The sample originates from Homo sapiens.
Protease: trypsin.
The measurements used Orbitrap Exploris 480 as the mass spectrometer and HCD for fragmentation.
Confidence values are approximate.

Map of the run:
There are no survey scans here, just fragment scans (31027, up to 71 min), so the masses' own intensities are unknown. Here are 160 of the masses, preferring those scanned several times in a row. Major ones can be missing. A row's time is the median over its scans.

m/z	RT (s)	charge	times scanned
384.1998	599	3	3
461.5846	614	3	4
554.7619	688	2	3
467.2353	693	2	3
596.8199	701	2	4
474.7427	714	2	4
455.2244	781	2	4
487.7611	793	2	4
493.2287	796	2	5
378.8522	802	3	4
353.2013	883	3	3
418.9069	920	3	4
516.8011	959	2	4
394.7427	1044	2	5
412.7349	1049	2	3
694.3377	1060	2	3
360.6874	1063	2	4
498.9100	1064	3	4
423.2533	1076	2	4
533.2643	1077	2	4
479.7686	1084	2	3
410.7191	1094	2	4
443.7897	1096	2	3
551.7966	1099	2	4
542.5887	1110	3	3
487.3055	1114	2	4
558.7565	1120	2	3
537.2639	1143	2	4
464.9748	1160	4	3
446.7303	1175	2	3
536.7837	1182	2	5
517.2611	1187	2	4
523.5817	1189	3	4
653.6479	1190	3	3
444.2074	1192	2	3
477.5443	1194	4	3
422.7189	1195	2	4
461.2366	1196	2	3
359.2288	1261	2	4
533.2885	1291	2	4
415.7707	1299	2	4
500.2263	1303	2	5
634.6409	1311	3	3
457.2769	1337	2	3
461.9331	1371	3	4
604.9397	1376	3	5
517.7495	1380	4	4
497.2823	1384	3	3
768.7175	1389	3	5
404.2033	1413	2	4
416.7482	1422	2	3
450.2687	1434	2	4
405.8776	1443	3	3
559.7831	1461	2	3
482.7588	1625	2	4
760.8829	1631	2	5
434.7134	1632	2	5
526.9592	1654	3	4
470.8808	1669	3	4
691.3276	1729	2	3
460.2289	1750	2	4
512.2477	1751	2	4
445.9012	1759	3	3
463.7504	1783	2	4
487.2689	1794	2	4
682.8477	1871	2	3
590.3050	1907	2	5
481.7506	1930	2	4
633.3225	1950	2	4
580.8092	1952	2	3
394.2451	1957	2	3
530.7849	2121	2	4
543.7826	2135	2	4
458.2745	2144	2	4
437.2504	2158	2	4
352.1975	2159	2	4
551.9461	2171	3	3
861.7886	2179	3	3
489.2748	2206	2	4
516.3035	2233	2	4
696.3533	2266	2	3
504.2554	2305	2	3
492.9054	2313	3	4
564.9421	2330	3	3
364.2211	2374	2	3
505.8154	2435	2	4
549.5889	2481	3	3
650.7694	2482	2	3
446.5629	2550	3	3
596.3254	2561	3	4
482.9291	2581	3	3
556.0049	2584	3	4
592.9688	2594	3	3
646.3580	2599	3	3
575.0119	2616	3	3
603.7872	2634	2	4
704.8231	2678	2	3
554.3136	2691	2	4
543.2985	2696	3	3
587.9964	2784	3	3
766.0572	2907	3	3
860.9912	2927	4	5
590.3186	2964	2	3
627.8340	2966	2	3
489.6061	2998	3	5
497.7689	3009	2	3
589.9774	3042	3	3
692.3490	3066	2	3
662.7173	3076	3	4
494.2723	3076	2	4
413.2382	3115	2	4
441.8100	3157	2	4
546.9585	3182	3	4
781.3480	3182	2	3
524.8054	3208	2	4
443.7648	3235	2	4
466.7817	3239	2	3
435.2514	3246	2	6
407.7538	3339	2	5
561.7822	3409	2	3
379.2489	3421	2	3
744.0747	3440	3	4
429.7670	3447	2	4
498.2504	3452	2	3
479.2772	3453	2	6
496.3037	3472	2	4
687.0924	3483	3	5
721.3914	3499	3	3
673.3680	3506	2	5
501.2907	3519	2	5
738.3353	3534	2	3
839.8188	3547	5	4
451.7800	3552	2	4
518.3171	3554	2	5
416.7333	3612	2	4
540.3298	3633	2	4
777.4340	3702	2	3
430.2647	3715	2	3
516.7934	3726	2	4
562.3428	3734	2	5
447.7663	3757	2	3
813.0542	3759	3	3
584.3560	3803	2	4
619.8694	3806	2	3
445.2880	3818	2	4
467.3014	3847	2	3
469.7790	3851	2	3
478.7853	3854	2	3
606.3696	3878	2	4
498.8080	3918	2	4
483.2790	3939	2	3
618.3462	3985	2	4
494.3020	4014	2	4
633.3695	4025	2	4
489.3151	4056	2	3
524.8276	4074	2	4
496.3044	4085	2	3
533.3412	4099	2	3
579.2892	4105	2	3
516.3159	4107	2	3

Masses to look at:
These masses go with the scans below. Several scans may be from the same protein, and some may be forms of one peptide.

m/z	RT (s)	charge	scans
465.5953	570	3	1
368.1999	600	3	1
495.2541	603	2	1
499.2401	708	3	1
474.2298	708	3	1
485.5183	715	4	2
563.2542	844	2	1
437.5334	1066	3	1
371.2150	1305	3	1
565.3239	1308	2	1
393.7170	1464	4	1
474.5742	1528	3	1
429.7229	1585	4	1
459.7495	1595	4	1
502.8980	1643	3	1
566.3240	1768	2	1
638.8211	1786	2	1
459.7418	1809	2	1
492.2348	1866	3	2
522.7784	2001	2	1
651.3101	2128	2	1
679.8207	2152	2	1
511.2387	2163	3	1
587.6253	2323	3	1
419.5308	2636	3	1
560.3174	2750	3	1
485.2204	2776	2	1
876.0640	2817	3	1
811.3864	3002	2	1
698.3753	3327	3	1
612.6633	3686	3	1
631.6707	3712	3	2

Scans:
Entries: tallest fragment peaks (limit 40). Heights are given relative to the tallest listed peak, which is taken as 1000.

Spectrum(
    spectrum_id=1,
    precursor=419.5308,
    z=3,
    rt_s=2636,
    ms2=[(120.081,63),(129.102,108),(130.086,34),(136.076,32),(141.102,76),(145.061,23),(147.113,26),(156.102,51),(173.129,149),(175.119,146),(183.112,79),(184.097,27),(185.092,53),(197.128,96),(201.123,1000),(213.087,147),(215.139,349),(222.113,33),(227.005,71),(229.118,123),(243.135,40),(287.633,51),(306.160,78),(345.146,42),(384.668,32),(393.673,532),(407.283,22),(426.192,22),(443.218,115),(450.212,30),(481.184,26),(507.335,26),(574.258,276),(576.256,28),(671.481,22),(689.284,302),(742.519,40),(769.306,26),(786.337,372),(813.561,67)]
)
Fragment ions:
175.119	y1 +R
306.160	y2 +M
443.218	y3 +H
222.113	y3^2+
574.258	y4 +M
287.633	y4^2+
689.284	y5 +D
345.146	y5^2+
786.337	y6 +P
393.673	y6^2+
450.212	y7^2+ +L
229.118	b2 +DL
426.192	y3-17
769.306	y6-17
384.668	y6-18^2+
201.123	a2
185.092	PD-28 internal
213.087	PD internal
215.139	LE-28 internal
243.135	LE internal
481.184	PDMH internal
Ranked matches:
  DLELPDMHMR: 99%

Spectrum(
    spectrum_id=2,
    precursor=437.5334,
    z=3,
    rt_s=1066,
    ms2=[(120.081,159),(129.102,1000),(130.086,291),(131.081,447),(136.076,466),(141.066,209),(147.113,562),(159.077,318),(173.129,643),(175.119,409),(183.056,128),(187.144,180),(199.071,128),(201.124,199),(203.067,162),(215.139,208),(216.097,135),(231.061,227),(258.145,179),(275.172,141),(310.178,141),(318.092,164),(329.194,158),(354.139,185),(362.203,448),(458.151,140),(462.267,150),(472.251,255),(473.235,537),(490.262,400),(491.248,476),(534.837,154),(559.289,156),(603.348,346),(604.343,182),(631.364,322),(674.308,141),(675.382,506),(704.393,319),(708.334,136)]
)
Fragment ions:
147.113	y1 +K
275.172	y2 +Q
362.203	y3 +S
490.262	y4 +Q
603.348	y5 +L
704.393	y6 +T
159.077	b2 +GT
129.102	y1-18
130.086	y1-17
258.145	y2-17
472.251	y4-18
473.235	y4-17
141.066	b2-18
458.151	b5-18
131.081	a2
318.092	DDS internal
Ranked matches:
  GTDDSMTLQSQK: 99%

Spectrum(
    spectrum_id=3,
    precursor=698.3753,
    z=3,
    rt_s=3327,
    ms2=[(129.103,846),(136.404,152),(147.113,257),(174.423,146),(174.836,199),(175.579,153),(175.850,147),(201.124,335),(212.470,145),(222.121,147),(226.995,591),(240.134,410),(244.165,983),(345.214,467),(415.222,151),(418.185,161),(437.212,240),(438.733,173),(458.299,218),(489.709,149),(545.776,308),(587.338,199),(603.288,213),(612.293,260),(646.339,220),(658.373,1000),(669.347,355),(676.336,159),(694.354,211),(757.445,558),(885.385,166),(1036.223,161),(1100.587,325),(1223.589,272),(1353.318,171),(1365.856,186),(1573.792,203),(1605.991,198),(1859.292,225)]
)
Fragment ions:
147.113	y1 +K
244.165	y2 +P
345.214	y3 +T
458.299	y4 +I
587.338	y5 +E
658.373	y6 +A
757.445	y7 +V
1100.587	y10 +DDL
694.354	b6
1223.589	b11
612.293	b11^2+
129.103	y1-18
240.134	b2-18
676.336	b6-18
438.733	b8-18^2+
545.776	b10-18^2+
603.288	b11-18^2+
201.124	VT internal
415.222	VTVD internal
437.212	GLEH internal
Ranked matches:
  EKGLEHVTVDDLVAEITPK: 99%

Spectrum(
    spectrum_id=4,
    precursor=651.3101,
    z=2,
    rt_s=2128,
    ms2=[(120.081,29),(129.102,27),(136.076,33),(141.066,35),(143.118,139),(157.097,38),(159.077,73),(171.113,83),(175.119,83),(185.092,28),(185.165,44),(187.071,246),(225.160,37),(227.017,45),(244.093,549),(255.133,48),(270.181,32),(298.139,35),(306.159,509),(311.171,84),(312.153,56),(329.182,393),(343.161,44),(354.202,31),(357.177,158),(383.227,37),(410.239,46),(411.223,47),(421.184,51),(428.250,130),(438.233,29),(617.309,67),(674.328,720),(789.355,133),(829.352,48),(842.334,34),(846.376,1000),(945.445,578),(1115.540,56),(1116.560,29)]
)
Fragment ions:
175.119	y1 +R
306.159	y2 +M
421.184	y3 +D
617.309	y5 +PV
674.328	y6 +G
789.355	y7 +D
846.376	y8 +G
945.445	y9 +V
1115.540	y11 +GL
187.071	b2 +GE
244.093	b3 +G
357.177	b4 +L
829.352	y8-17
438.233	b5-18
159.077	a2
329.182	a4
129.102	VG-28 internal
143.118	GL-28 internal
157.097	VG internal
171.113	GL internal
270.181	GLV internal
312.153	PVD internal
Ranked matches:
  GEGLVGDGPVDMR: 99%

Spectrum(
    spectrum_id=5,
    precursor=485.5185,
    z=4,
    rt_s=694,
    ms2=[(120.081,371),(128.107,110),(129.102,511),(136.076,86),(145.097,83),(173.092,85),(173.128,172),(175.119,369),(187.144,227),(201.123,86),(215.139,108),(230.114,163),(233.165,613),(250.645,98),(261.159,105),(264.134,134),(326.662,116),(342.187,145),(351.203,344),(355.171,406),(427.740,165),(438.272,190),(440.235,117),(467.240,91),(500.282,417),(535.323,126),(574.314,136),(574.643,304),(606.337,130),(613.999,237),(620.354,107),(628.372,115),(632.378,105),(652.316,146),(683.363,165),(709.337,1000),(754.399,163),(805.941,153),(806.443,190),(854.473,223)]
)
Fragment ions:
175.119	y1 +R
500.282	y4 +PID
250.645	y4^2+
628.372	y5 +K
854.473	y7 +PE
427.740	y7^2+
620.354	y10^2+ +KKE
805.941	y13^2+ +EEI
613.999	y15^3+ +TQ
201.123	b2 +VT
173.128	a2
806.443	y13^2+ isotope
Ranked matches:
  VTQEEIKKEPEKPIDR: 99%

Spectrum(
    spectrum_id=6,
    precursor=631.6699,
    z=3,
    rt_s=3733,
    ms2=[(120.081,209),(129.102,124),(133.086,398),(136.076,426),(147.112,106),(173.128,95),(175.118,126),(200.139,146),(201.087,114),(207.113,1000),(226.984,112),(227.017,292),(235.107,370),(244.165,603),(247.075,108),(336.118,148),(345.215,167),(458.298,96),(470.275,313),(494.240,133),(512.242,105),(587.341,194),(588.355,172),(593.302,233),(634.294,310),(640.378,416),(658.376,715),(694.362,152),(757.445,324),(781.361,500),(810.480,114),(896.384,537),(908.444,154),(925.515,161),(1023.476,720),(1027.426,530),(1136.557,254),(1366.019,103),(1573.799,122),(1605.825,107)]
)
Fragment ions:
147.112	y1 +K
244.165	y2 +P
345.215	y3 +T
458.298	y4 +I
587.341	y5 +E
658.376	y6 +A
757.445	y7 +V
494.240	b4
593.302	b5 +V
694.362	b6 +T
908.444	b8 +VD
1023.476	b9 +D
512.242	b9^2+
1136.557	b10 +L
129.102	y1-18
Ranked matches:
  GLEH(cam)VTVDDLVAEITPK: 35%
  (cam)-GLEHVTVDDLVAEITPK: 25%
  GLE(cam)HVTVDDLVAEITPK: 10%
  anything else: 30%
Positional isomers that this scan does not fully resolve.

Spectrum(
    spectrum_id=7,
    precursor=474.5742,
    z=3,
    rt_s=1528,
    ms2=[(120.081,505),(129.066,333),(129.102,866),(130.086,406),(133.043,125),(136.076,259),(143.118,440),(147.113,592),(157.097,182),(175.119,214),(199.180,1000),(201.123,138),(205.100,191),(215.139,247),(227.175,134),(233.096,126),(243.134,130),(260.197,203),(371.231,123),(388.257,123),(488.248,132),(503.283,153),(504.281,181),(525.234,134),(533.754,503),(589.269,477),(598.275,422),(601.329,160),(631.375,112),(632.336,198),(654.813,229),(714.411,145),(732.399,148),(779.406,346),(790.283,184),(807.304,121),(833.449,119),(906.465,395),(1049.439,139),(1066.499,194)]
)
Fragment ions:
147.113	y1 +K
260.197	y2 +L
388.257	y3 +Q
503.283	y4 +D
631.375	y5 +K
906.465	y7 +GW(diox)
1066.499	y8 +C(cam)
533.754	y8^2+
598.275	y9^2+ +E
654.813	y10^2+ +I
227.175	b2 +LI
129.102	y1-18
130.086	y1-17
371.231	y3-17
589.269	y9-18^2+
199.180	a2
215.139	IE-28 internal
243.134	IE internal
133.043	imm C(cam)
Ranked matches:
  LIEC(cam)GW(diox)KDQLK: 90%

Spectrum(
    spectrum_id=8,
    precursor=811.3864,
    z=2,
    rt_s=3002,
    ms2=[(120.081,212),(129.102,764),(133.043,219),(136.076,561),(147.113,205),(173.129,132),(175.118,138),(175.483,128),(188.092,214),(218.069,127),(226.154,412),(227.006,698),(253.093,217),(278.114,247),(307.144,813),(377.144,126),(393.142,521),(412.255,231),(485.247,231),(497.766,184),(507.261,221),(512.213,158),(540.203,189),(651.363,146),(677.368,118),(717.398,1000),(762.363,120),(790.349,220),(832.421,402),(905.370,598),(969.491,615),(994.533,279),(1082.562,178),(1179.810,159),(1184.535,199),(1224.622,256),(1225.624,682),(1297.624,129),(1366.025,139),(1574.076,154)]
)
Fragment ions:
147.113	y1 +K
307.144	y2 +C(cam)
507.261	y4 +SL
717.398	y6 +PL
832.421	y7 +D
969.491	y8 +H
485.247	y8^2+
1082.562	y9 +L
278.114	b2 +YN
393.142	b3 +D
540.203	b4 +F
790.349	b6 +LH
905.370	b7 +D
129.102	y1-18
1184.535	b10-18
1297.624	b11-18
512.213	a4
762.363	a6
253.093	HD internal
377.144	NDF internal
120.081	imm F
133.043	imm C(cam)
136.076	imm Y
Ranked matches:
  YNDFLHDPLSLC(cam)K: 99%

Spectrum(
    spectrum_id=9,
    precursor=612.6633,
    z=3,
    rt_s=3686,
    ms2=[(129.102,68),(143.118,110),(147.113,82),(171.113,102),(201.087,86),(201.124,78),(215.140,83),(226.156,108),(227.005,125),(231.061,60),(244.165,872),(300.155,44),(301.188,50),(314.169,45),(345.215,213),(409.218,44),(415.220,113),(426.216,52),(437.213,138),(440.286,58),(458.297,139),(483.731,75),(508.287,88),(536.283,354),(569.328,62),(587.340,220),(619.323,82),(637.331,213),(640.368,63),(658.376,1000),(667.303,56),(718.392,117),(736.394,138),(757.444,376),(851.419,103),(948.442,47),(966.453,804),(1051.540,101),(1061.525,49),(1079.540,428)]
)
Compared with scan 3, the neutral mass is about 257.14 Da lighter. Shared peaks include that scan's y1, y2, y3, y4, y5, y6 and y7. Moved by the same mass, divided by the ion's charge: scan 3's b6 to 437.213 (b4 here), b11 to 966.453 (b9 here), b11^2+ to 483.731 (b9^2+ here).
Fragment ions:
147.113	y1 +K
244.165	y2 +P
345.215	y3 +T
458.297	y4 +I
587.340	y5 +E
658.376	y6 +A
757.444	y7 +V
171.113	b2 +GL
300.155	b3 +E
437.213	b4 +H
536.283	b5 +V
637.331	b6 +T
736.394	b7 +V
851.419	b8 +D
426.216	b8^2+
966.453	b9 +D
483.731	b9^2+
1079.540	b10 +L
129.102	y1-18
226.156	y2-18
440.286	y4-18
569.328	y5-18
640.368	y6-18
619.323	b6-18
718.392	b7-18
948.442	b9-18
1061.525	b10-18
143.118	a2
409.218	a4
508.287	a5
1051.540	a10
201.087	AE internal
201.124	VT internal
215.140	IT internal
231.061	DD internal
314.169	AEI internal
415.220	VTVD internal
Ranked matches:
  GLEHVTVDDLVAEITPK: 99%

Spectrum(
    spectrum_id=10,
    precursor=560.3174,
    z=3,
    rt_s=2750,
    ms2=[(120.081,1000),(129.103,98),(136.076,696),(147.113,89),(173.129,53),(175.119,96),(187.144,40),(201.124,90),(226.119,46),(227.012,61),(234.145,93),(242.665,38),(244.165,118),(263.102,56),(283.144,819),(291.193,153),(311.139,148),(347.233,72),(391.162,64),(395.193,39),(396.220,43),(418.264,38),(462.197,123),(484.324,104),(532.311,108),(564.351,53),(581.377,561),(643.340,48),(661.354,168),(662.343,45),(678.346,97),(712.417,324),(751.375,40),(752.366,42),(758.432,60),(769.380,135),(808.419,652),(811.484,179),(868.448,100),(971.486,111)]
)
Fragment ions:
175.119	y1 +R
484.324	y4 +PLV
242.665	y4^2+
581.377	y5 +P
291.193	y5^2+
712.417	y6 +M
811.484	y7 +V
396.220	b4
769.380	b8
868.448	b9 +V
564.351	y5-17
751.375	b8-18
752.366	b8-17
Ranked matches:
  LGPQASSQVVMPPLVR: 90%
Probably mixed in: FYFENALSK (2+), giving y1 147.113, y2 234.145, b2 311.139, y4 418.264, y5 532.311, y6 661.354, y7 808.419, y8 971.486

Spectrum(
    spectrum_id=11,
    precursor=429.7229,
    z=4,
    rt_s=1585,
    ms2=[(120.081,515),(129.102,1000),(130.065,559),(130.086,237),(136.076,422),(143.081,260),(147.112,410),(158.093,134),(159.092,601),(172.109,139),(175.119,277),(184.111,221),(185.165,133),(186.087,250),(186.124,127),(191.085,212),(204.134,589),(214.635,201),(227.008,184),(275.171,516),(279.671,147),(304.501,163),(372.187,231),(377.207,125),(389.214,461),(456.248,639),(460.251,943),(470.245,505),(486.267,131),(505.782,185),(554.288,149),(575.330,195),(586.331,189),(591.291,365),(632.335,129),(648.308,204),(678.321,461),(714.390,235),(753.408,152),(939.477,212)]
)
Fragment ions:
147.112	y1 +K
204.134	y2 +G
275.171	y3 +A
389.214	y4 +N
460.251	y5 +A
591.291	y6 +M
678.321	y7 +S
753.408	b7
377.207	b7^2+
939.477	b8 +W
470.245	b8^2+
129.102	y1-18
130.086	y1-17
186.124	y2-18
372.187	y4-17
554.288	b10-18^2+
158.093	AN-28 internal
186.087	AN internal
136.076	imm Y
159.092	imm W
Ranked matches:
  LKHYGPGWVSMANAGK: 99%

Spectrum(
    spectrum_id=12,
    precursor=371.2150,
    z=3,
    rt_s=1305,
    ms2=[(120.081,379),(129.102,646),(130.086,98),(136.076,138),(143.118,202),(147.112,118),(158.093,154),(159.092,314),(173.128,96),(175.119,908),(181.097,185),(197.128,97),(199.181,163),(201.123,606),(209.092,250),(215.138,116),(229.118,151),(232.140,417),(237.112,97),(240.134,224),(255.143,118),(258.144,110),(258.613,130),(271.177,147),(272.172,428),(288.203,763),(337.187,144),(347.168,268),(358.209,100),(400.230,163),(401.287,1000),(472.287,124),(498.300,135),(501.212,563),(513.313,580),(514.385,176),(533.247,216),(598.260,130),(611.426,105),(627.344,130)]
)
Fragment ions:
175.119	y1 +R
288.203	y2 +L
401.287	y3 +L
611.426	y5 +PL
240.134	b2 +(pyro)-EK
501.212	b4 +TC(cam)
598.260	b5 +P
158.093	y1-17
271.177	y2-17
Ranked matches:
  (pyro)-EKTC(cam)PLLLR: 25%
  anything else: 75%

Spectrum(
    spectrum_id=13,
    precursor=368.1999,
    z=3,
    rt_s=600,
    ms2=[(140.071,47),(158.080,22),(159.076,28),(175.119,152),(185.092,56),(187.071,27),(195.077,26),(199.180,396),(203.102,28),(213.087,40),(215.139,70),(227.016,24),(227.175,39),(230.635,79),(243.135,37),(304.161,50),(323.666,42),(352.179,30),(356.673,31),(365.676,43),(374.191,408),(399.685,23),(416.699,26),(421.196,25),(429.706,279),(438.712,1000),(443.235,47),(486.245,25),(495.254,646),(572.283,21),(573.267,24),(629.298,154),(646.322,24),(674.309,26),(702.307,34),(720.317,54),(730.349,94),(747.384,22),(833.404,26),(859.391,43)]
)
Fragment ions:
175.119	y1 +R
304.161	y2 +E
230.635	y3^2+ +R
646.322	y5 +GE
323.666	y5^2+
374.191	y6^2+ +T
438.712	y7^2+ +E
495.254	y8^2+ +I
227.175	b2 +LI
443.235	y3-17
572.283	y4-17
629.298	y5-17
730.349	y6-17
365.676	y6-17^2+
859.391	y7-17
429.706	y7-18^2+
486.245	y8-18^2+
199.180	a2
159.076	TG internal
187.071	GE internal
215.139	IE-28 internal
243.135	IE internal
Ranked matches:
  LIETGERER: 99%

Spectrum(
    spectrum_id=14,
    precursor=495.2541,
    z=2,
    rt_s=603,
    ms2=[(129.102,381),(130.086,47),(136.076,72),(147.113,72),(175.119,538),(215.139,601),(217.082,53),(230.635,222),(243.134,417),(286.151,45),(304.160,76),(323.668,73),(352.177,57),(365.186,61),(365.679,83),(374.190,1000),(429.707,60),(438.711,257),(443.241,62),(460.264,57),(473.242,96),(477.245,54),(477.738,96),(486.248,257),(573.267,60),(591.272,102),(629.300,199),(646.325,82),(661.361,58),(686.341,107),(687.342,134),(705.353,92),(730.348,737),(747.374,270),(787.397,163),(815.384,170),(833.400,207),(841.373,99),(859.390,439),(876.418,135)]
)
Compared with scan 13, this peptide measures about 113.08 Da lighter. Recurring here: that scan's y1, y2, y5, y5^2+, y6^2+ and y7^2+.
Fragment ions:
175.119	y1 +R
304.160	y2 +E
460.264	y3 +R
646.325	y5 +GE
323.668	y5^2+
747.374	y6 +T
374.190	y6^2+
876.418	y7 +E
438.711	y7^2+
243.134	b2 +IE
686.341	b6
815.384	b7 +E
286.151	y2-18
443.241	y3-17
629.300	y5-17
730.348	y6-17
365.186	y6-18^2+
365.679	y6-17^2+
859.390	y7-17
429.707	y7-18^2+
215.139	a2
787.397	a7
486.248	precursor-18^2+
Ranked matches:
  IETGERER: 99%

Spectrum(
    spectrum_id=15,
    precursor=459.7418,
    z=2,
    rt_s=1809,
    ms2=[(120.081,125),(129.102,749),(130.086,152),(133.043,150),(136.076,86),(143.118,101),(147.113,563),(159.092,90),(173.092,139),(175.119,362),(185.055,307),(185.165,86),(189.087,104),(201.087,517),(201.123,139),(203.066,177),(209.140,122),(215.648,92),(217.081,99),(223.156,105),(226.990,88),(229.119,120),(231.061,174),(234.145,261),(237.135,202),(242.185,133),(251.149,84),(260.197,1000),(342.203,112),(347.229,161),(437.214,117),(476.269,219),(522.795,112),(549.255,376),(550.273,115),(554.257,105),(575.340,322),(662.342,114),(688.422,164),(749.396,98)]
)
Fragment ions:
147.113	y1 +K
234.145	y2 +S
347.229	y3 +L
476.269	y4 +E
575.340	y5 +V
688.422	y6 +L
231.061	b2 +DD
129.102	y1-18
130.086	y1-17
203.066	a2
342.203	LVE internal
Ranked matches:
  DDLVELSK: 99%

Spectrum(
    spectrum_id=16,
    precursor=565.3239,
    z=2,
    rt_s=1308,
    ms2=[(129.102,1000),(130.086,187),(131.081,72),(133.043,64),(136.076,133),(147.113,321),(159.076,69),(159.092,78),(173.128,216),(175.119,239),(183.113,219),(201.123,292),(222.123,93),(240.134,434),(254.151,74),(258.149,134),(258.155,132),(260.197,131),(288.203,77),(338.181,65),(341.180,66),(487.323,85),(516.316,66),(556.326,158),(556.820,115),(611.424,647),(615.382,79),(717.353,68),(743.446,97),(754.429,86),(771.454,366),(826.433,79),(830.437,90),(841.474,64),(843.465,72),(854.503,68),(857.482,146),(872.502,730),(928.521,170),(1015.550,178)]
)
Fragment ions:
175.119	y1 +R
288.203	y2 +L
611.424	y5 +PLL
771.454	y6 +C(cam)
872.502	y7 +T
754.429	y6-17
240.134	b2-18
341.180	b3-18
133.043	imm C(cam)
Ranked matches:
  EKTC(cam)PLLLR: 98%
Probably mixed in: LSANQQNILK (2+), giving y1 147.113, b2 201.123, y2 260.197, y4 487.323, y5 615.382, y6 743.446, y7 857.482, y8 928.521, y9 1015.550

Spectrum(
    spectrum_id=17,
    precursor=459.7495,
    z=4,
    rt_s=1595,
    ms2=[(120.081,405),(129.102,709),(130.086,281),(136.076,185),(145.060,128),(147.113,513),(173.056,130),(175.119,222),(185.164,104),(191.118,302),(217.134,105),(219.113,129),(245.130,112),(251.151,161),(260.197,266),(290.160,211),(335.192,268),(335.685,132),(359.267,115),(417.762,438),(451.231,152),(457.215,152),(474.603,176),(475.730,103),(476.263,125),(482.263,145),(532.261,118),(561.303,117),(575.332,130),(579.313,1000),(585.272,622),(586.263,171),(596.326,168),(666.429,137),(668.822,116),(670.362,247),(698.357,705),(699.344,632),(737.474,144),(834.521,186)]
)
Fragment ions:
147.113	y1 +K
260.197	y2 +L
359.267	y3 +V
666.429	y6 +GHL
737.474	y7 +A
834.521	y8 +P
417.762	y8^2+
474.603	y13^3+
173.056	b2 +DG
129.102	y1-18
130.086	y1-17
145.060	a2
451.231	HIAE internal
476.263	PAGHL internal
575.332	PAGHLV internal
Ranked matches:
  DGELHIAEHPAGHLVLK: 99%
Probably mixed in: QRGDQLVPFSTK (3+), giving y3 335.192, b4 457.215, y4 482.263, y5 579.313, b5 585.272, b6 698.357

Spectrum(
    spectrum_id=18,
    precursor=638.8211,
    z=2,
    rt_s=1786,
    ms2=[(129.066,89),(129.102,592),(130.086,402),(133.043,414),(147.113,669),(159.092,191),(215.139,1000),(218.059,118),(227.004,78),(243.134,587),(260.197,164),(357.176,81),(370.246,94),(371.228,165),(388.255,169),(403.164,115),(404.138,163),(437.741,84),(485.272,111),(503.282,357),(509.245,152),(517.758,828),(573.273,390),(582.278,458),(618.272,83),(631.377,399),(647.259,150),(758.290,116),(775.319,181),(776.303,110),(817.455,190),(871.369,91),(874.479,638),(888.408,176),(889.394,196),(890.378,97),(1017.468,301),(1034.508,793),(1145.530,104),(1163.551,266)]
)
Against scan 7, this peptide measures about 145.07 Da lighter. The peaks in common include scan 7's y1, y2, y3, y4 and y5. Moved by the same mass, divided by the ion's charge: scan 7's y10^2+ to 582.278 (y9^2+ here).
Fragment ions:
147.113	y1 +K
260.197	y2 +L
388.255	y3 +Q
503.282	y4 +D
631.377	y5 +K
817.455	y6 +W
874.479	y7 +G
437.741	y7^2+
1034.508	y8 +C(cam)
517.758	y8^2+
1163.551	y9 +E
582.278	y9^2+
243.134	b2 +IE
403.164	b3 +C(cam)
889.394	b7
129.102	y1-18
130.086	y1-17
370.246	y3-18
371.228	y3-17
485.272	y4-18
509.245	y8-17^2+
1145.530	y9-18
573.273	y9-18^2+
871.369	b7-18
215.139	a2
218.059	C(cam)G internal
357.176	DQL internal
404.138	C(cam)GW internal
133.043	imm C(cam)
159.092	imm W
Ranked matches:
  IEC(cam)GWKDQLK: 99%

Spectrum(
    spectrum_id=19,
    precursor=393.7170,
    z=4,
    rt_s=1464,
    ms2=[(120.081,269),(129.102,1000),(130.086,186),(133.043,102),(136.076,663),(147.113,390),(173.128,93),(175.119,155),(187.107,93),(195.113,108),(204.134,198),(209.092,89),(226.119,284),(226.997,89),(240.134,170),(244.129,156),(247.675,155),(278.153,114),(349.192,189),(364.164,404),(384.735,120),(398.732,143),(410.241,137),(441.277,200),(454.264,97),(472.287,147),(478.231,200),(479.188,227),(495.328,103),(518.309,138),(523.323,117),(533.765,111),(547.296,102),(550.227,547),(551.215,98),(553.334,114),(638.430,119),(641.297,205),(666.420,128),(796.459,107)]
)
Fragment ions:
147.113	y1 +K
204.134	y2 +G
364.164	y3 +C(cam)
479.188	y4 +D
550.227	y5 +A
244.129	b2 +DK
454.264	b4 +PL
349.192	b6^2+ +KD
796.459	b7 +V
398.732	b7^2+
129.102	y1-18
130.086	y1-17
187.107	y2-17
226.119	b2-18
553.334	PLKDV internal
666.420	PLKDVI internal
133.043	imm C(cam)
Ranked matches:
  DKPLKDVIIADC(cam)GK: 99%

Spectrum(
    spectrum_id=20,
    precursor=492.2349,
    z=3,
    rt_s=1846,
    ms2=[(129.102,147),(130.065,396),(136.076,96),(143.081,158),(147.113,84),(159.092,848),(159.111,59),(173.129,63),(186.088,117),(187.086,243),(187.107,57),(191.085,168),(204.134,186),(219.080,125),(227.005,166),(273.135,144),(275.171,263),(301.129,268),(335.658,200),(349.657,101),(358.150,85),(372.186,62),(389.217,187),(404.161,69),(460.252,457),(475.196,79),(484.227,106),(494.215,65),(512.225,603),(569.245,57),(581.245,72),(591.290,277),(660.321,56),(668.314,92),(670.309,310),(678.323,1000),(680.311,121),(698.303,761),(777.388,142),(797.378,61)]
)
Compared with scan 11, this peptide measures about 241.18 Da lighter. The peaks in common include that scan's y1, y2, y3, y4, y5, y6 and y7. Moved by the same mass, divided by the ion's charge: that scan's b7 to 512.225 (b5 here), b8 to 698.303 (b6 here), b8^2+ to 349.657 (b6^2+ here).
Fragment ions:
147.113	y1 +K
204.134	y2 +G
275.171	y3 +A
389.217	y4 +N
460.252	y5 +A
591.290	y6 +M
678.323	y7 +S
777.388	y8 +V
301.129	b2 +HY
358.150	b3 +G
512.225	b5 +PG
698.303	b6 +W
349.657	b6^2+
797.378	b7 +V
129.102	y1-18
187.107	y2-17
372.186	y4-17
494.215	b5-18
273.135	a2
484.227	a5
670.309	a6
186.088	AN internal
191.085	SM-28 internal
219.080	SM internal
404.161	SMAN internal
136.076	imm Y
159.092	imm W
Ranked matches:
  HYGPGWVSMANAGK: 99%

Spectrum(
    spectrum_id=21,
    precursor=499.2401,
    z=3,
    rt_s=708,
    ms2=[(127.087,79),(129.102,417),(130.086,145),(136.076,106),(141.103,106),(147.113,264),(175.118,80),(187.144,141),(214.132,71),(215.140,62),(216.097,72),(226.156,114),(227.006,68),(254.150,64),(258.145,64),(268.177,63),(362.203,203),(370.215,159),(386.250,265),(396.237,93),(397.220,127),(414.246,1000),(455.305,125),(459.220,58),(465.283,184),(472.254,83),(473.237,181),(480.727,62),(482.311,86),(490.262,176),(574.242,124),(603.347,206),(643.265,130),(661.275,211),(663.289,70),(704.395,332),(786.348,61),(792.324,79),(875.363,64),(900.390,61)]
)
Fragment ions:
147.113	y1 +K
362.203	y3 +SQ
490.262	y4 +Q
603.347	y5 +L
704.395	y6 +T
459.220	b4
574.242	b5 +D
661.275	b6 +S
792.324	b7 +M
129.102	y1-18
130.086	y1-17
258.145	y2-17
472.254	y4-18
473.237	y4-17
643.265	b6-18
875.363	b8-18
Ranked matches:
  (cam)-KGTDDSMTLQSQK: 40%
  K(cam)GTDDSMTLQSQK: 25%
  KGTD(cam)DSMTLQSQK: 10%
  anything else: 25%
Positional isomers that this scan does not fully resolve.

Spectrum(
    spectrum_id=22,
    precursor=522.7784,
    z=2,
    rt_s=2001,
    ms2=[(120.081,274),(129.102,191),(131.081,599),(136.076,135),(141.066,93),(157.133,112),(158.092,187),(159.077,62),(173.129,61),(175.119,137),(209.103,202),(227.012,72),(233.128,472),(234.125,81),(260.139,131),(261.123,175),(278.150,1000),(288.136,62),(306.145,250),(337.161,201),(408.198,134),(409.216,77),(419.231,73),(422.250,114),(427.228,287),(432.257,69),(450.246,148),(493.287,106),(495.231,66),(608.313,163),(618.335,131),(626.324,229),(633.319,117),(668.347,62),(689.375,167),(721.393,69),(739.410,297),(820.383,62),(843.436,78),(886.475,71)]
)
Fragment ions:
427.228	y4
278.150	y5^2+ +Q
626.324	y6 +A
739.410	y7 +L
886.475	y8 +F
159.077	b1 +(cam)-T
306.145	b2 +F
419.231	b3 +L
618.335	b5 +AQ
409.216	y4-18
608.313	y6-18
721.393	y7-18
288.136	b2-18
131.081	a1
209.103	HA internal
337.161	AQH internal
408.198	AQHA internal
450.246	LAQH internal
120.081	imm F
Ranked matches:
  (cam)-TFLAQHASL: 90%

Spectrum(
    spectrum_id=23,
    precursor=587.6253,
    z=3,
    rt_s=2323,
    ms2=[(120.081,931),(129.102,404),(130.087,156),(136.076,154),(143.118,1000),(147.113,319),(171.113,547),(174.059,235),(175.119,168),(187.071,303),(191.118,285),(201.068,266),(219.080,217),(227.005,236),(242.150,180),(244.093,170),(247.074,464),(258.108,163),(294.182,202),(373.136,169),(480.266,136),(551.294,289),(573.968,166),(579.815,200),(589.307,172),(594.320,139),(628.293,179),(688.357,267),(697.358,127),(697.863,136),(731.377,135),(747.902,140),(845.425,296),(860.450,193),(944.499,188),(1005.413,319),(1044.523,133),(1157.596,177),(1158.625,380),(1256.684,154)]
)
Fragment ions:
147.113	y1 +K
294.182	y2 +F
594.320	y5 +NSV
731.377	y6 +H
845.425	y7 +N
944.499	y8 +V
1158.625	y10 +TL
579.815	y10^2+
247.074	b2 +MD
129.102	y1-18
130.087	y1-17
219.080	a2
244.093	DAG internal
258.108	AGE internal
373.136	DAGE internal
120.081	imm F
Ranked matches:
  MDAGEVTLVNHNSVFK: 99%

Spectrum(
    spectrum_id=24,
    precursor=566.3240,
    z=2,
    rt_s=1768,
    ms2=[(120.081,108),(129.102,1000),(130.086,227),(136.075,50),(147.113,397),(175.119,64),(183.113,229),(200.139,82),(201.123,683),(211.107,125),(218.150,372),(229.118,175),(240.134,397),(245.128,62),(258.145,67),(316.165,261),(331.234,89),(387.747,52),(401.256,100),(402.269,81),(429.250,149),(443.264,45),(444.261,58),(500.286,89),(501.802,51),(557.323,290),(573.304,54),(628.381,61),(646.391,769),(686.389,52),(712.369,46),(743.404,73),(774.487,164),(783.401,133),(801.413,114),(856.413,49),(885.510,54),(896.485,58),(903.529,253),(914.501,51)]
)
Fragment ions:
147.113	y1 +K
218.150	y2 +A
331.234	y3 +I
402.269	y4 +A
646.391	y6 +PF
774.487	y7 +K
387.747	y7^2+
903.529	y8 +E
501.802	y9^2+ +V
229.118	b2 +EV
801.413	b7
914.501	b8 +I
129.102	y1-18
130.086	y1-17
200.139	y2-18
885.510	y8-18
443.264	y8-18^2+
211.107	b2-18
712.369	b6-18
783.401	b7-18
896.485	b8-18
201.123	a2
557.323	precursor-18^2+
240.134	EK-18 internal
245.128	PF internal
258.145	EK internal
316.165	PFA internal
429.250	PFAI internal
444.261	KPFA internal
500.286	PFAIA internal
120.081	imm F
Ranked matches:
  EVEKPFAIAK: 99%

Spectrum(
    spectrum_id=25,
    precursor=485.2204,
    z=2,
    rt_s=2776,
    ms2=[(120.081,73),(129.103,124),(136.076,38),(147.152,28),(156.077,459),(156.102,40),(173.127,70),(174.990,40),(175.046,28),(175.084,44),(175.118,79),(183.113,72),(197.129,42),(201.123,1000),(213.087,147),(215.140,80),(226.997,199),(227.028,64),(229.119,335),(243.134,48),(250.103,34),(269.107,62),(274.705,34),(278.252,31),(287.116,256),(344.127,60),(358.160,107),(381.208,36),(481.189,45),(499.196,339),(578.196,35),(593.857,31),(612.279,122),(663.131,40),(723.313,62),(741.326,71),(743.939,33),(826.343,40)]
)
Against scan 1, the neutral mass is about 287.14 Da lighter. The peaks in common include that scan's b2. Shifted by that mass, divided by the ion's charge: that scan's y3 to 156.077 (y1 here), y4 to 287.116 (y2 here), y6 to 499.196 (y4 here), y6^2+ to 250.103 (y4^2+ here).
Fragment ions:
156.077	y1 +H
287.116	y2 +M
499.196	y4 +PD
250.103	y4^2+
612.279	y5 +L
741.326	y6 +E
229.119	b2 +DL
358.160	b3 +E
269.107	y2-18
481.189	y4-18
723.313	y6-18
201.123	a2
213.087	PD internal
215.140	LE-28 internal
243.134	LE internal
344.127	PDM internal
Ranked matches:
  DLELPDMH: 99%

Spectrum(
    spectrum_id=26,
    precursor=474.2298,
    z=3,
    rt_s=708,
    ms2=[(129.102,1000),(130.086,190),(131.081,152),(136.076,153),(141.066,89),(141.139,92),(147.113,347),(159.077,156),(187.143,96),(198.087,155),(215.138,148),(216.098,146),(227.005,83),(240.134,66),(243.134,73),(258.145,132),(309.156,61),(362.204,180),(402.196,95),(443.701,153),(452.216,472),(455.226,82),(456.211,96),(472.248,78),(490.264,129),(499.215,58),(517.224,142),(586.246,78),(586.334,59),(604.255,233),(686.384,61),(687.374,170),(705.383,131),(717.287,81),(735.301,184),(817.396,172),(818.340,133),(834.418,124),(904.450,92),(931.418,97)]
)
Compared with scan 2, this peptide measures about 110.09 Da heavier. The peaks in common include scan 2's y1, y3 and y4.
Fragment ions:
147.113	y1 +K
362.204	y3 +SQ
490.264	y4 +Q
686.384	y6 +T(-h2o)L
904.450	y8 +SM
402.196	b4
517.224	b5 +D
604.255	b6 +S
735.301	b7 +M
818.340	b8 +T(-h2o)
931.418	b9 +L
129.102	y1-18
130.086	y1-17
258.145	y2-17
472.248	y4-18
499.215	b5-18
586.246	b6-18
717.287	b7-18
Ranked matches:
  KGTDDSMT(-h2o)LQSQK: 85%
  anything else: 15%

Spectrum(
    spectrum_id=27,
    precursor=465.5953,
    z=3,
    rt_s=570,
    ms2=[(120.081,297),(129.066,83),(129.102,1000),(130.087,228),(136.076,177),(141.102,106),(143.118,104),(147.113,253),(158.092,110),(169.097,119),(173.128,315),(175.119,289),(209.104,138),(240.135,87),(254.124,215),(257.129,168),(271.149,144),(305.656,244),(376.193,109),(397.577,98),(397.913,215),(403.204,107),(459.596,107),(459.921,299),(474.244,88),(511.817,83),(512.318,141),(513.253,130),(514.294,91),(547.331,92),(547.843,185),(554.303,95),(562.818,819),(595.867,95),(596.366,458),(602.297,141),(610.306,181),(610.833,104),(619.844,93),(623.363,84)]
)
Fragment ions:
175.119	y1 +R
403.204	y5
474.244	y6 +A
602.297	y8 +GA
514.294	y12^2+
562.818	y13^2+ +P
271.149	b2 +NR
623.363	b6
610.833	b14^2+
158.092	y1-17
554.303	y13-17^2+
254.124	b2-17
459.596	precursor-18^3+
459.921	precursor-17^3+
Ranked matches:
  NRPAIAR(me)GAAGGGGR: 90%

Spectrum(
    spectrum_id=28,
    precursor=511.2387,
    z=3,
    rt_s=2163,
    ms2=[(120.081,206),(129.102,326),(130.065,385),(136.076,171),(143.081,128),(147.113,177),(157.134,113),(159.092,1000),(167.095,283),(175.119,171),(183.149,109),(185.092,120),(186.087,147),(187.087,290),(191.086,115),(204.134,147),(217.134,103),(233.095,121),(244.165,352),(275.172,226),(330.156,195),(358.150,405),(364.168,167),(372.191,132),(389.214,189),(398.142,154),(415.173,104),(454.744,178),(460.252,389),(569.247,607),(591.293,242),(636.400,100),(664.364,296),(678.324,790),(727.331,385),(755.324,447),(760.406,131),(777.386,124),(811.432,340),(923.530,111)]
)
Fragment ions:
147.113	y1 +K
204.134	y2 +G
275.172	y3 +A
389.214	y4 +N
460.252	y5 +A
591.293	y6 +M
678.324	y7 +S
777.386	y8 +V
358.150	b2 +(cam)-HY
415.173	b3 +G
569.247	b5 +PG
755.324	b6 +W
129.102	y1-18
372.191	y4-17
167.095	a1
330.156	a2
727.331	a6
186.087	AN internal
136.076	imm Y
159.092	imm W
Ranked matches:
  (cam)-HYGPGWVSMANAGK: 20%
  H(cam)YGPGWVSMANAGK: 15%
  anything else: 65%
Positional isomers that this scan does not fully resolve.

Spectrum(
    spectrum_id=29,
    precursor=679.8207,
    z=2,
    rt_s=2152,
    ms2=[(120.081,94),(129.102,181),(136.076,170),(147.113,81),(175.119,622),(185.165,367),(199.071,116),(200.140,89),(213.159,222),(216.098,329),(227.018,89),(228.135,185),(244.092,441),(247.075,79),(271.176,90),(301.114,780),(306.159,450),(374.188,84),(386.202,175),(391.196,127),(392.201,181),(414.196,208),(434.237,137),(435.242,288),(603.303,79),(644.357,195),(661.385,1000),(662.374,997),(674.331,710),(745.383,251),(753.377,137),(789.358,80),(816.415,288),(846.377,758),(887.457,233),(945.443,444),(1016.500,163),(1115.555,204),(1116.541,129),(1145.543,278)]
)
Relative to scan 4, this peptide measures about 57.02 Da heavier. The peaks in common include scan 4's y1, y2, y6, y7, y8, y9 and y11. Shifted by that mass: scan 4's b2 to 244.092, b3 to 301.114, b4 to 414.196.
Fragment ions:
175.119	y1 +R
306.159	y2 +M
674.331	y6
789.358	y7 +D
846.377	y8 +G
945.443	y9 +V
1115.555	y11 +GL
244.092	b2 +(cam)-GE
301.114	b3 +G
414.196	b4 +L
216.098	a2
386.202	a4
185.165	LV-28 internal
213.159	LV internal
247.075	DM internal
Ranked matches:
  (cam)-GEGLVGDGPVDMR: 60%
  GE(cam)GLVGDGPVDMR: 10%
  anything else: 30%
Positional isomers that this scan does not fully resolve.

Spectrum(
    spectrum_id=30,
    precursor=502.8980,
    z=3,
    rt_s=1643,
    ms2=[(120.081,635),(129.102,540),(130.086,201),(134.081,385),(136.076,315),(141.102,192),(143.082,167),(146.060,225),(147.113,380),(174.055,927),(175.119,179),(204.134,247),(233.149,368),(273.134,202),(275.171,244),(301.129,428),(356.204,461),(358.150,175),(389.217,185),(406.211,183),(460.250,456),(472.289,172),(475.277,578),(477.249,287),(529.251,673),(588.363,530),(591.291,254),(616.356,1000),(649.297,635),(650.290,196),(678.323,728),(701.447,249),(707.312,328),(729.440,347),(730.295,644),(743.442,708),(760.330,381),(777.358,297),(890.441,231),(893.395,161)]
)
Against scan 20, the neutral mass is about 31.99 Da heavier. Recurring here: that scan's b3, y1, y2, y3, y4, y5, y6 and y7. Shifted by that mass: that scan's b6 to 730.295.
Fragment ions:
147.113	y1 +K
204.134	y2 +G
275.171	y3 +A
389.217	y4 +N
460.250	y5 +A
591.291	y6 +M
678.323	y7 +S
301.129	b2 +HY
358.150	b3 +G
730.295	b6 +PGW(diox)
129.102	y1-18
130.086	y1-17
273.134	a2
136.076	imm Y
Ranked matches:
  HYGPGW(diox)VSMANAGK: 85%
  anything else: 15%

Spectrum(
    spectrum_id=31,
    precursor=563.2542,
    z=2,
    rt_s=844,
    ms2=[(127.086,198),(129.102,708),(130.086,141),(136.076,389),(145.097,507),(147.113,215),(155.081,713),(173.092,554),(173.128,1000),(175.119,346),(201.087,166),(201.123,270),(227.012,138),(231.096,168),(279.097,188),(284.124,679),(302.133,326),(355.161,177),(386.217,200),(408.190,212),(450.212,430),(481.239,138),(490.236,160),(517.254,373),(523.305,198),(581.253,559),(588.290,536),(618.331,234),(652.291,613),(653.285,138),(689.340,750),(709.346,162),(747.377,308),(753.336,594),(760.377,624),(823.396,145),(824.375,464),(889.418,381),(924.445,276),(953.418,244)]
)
Fragment ions:
175.119	y1 +R
450.212	y4 +AM(ox)G
581.253	y5 +M
652.291	y6 +A
753.336	y7 +T
824.375	y8 +A
953.418	y9 +E
173.092	b2 +AT
302.133	b3 +E
386.217	y4-64
517.254	y5-64
588.290	y6-64
689.340	y7-64
760.377	y8-64
889.418	y9-64
155.081	b2-18
284.124	b3-18
355.161	b4-18
145.097	a2
201.087	EA internal
231.096	TE internal
Ranked matches:
  ATEATAMAM(ox)GR: 95%

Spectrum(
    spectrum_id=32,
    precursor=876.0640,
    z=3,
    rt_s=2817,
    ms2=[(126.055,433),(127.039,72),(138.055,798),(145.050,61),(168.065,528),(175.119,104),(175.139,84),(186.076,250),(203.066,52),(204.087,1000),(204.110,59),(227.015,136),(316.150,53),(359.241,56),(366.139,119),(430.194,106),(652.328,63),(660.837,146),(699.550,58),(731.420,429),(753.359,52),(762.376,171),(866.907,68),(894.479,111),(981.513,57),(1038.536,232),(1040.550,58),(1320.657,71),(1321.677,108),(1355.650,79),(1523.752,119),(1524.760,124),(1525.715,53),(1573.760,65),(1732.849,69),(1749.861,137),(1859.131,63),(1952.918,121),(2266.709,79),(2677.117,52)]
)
Fragment ions:
175.119	y1 +R
359.241	y3 +AL
731.420	y6 +PFQ
894.479	y7 +Y
981.513	y8 +S
1038.536	y9 +G
1320.657	y12 +PAN
660.837	y12^2+
203.066	b2 +SD
316.150	b3 +L
430.194	b4 +N
652.328	y12-17^2+
138.055	HexNAc fragment oxonium
168.065	HexNAc-2H2O oxonium
186.076	HexNAc-H2O oxonium
204.087	HexNAc oxonium
366.139	HexHexNAc oxonium
1749.861	Y0
1952.918	Y1
Ranked matches:
  SDLNPANGSYPFQALR carrying about 876 Da of N-glycan of unsettled composition: 90%

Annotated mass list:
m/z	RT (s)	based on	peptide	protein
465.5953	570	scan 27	NRPAIAR(me)GAAGGGGR	ALYREF
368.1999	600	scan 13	LIETGERER	ENY2
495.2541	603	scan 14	IETGERER	ENY2
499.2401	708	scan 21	(cam)-KGTDDSMTLQSQK (only a guess)	SAP18, if the peptide is right
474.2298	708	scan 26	KGTDDSMT(-h2o)LQSQK	SAP18
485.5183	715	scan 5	VTQEEIKKEPEKPIDR	SAP18
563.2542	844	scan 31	ATEATAMAM(ox)GR	GATAD2A
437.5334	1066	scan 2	GTDDSMTLQSQK	SAP18
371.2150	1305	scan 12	(pyro)-EKTC(cam)PLLLR (only a guess)	SAP18, if the peptide is right
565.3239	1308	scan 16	EKTC(cam)PLLLR	SAP18
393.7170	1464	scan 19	DKPLKDVIIADC(cam)GK	PPIB
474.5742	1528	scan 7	LIEC(cam)GW(diox)KDQLK	ENY2
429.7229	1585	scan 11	LKHYGPGWVSMANAGK	PPIB
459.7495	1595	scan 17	DGELHIAEHPAGHLVLK	PUM3
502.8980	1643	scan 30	HYGPGW(diox)VSMANAGK	PPIB
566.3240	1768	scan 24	EVEKPFAIAK	PPIB
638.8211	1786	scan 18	IEC(cam)GWKDQLK	ENY2
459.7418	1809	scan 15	DDLVELSK	PUM3
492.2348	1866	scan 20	HYGPGWVSMANAGK	PPIB
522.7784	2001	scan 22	(cam)-TFLAQHASL	ENY2
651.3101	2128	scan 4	GEGLVGDGPVDMR	GATAD2A
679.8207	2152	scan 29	(cam)-GEGLVGDGPVDMR (uncertain)	GATAD2A, if the peptide is right
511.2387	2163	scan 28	(cam)-HYGPGWVSMANAGK (only a guess)	PPIB, if the peptide is right
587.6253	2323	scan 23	MDAGEVTLVNHNSVFK	SENP1
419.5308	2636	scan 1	DLELPDMHMR	PHC2
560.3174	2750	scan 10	LGPQASSQVVMPPLVR	GATAD2A
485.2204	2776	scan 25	DLELPDMH	PHC2
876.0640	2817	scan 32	SDLNPANGSYPFQALR with an N-glycan of about 876 Da, composition not settled	PLBD2
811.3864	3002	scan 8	YNDFLHDPLSLC(cam)K	PLBD2
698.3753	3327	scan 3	EKGLEHVTVDDLVAEITPK	ENY2
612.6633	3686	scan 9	GLEHVTVDDLVAEITPK	ENY2
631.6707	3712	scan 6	GLEH(cam)VTVDDLVAEITPK (only a guess)	ENY2, if the peptide is right

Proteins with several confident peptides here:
- Scans 1 and 25: 2 peptides of Polyhomeotic-like protein 2 (PHC2, Q8IXK0). These scans cover residues 768-777 of its 858 residues.
- Scans 2, 5, 16 and 26: 4 peptides of Histone deacetylase complex subunit SAP18 (SAP18, O00422). These scans cover residues 7-31 and 114-126 of its 153 residues. Scans 12 and 21 may belong here too.
- Scans 3, 7, 9, 13, 14, 18 and 22: 7 peptides of Transcription and mRNA export factor ENY2 (ENY2, Q9NPA8). These scans cover residues 20-28, 37-47, 56-74 and 93-101 of its 101 residues. Scan 6 may belong here too.
- Scans 4, 10 and 31: 3 peptides of Transcriptional repressor p66-alpha (GATAD2A, Q86YP4). These scans cover residues 63-86 and 234-249 of its 633 residues. Scan 29 may belong here too.
- Scans 8 and 32: 2 peptides of Putative phospholipase B-like 2 (PLBD2, Q8NHP8). These scans cover residues 481-493 and 509-524 of its 589 residues.
- Scans 11, 19, 20, 24 and 30: 4 peptides of Peptidyl-prolyl cis-trans isomerase B (PPIB, P23284). These scans cover residues 130-145, 191-204 and 206-215 of its 216 residues. Scan 28 may belong here too.
- Scans 15 and 17: 2 peptides of Pumilio homolog 3 (PUM3, Q15397). These scans cover residues 204-211 and 543-559 of its 648 residues.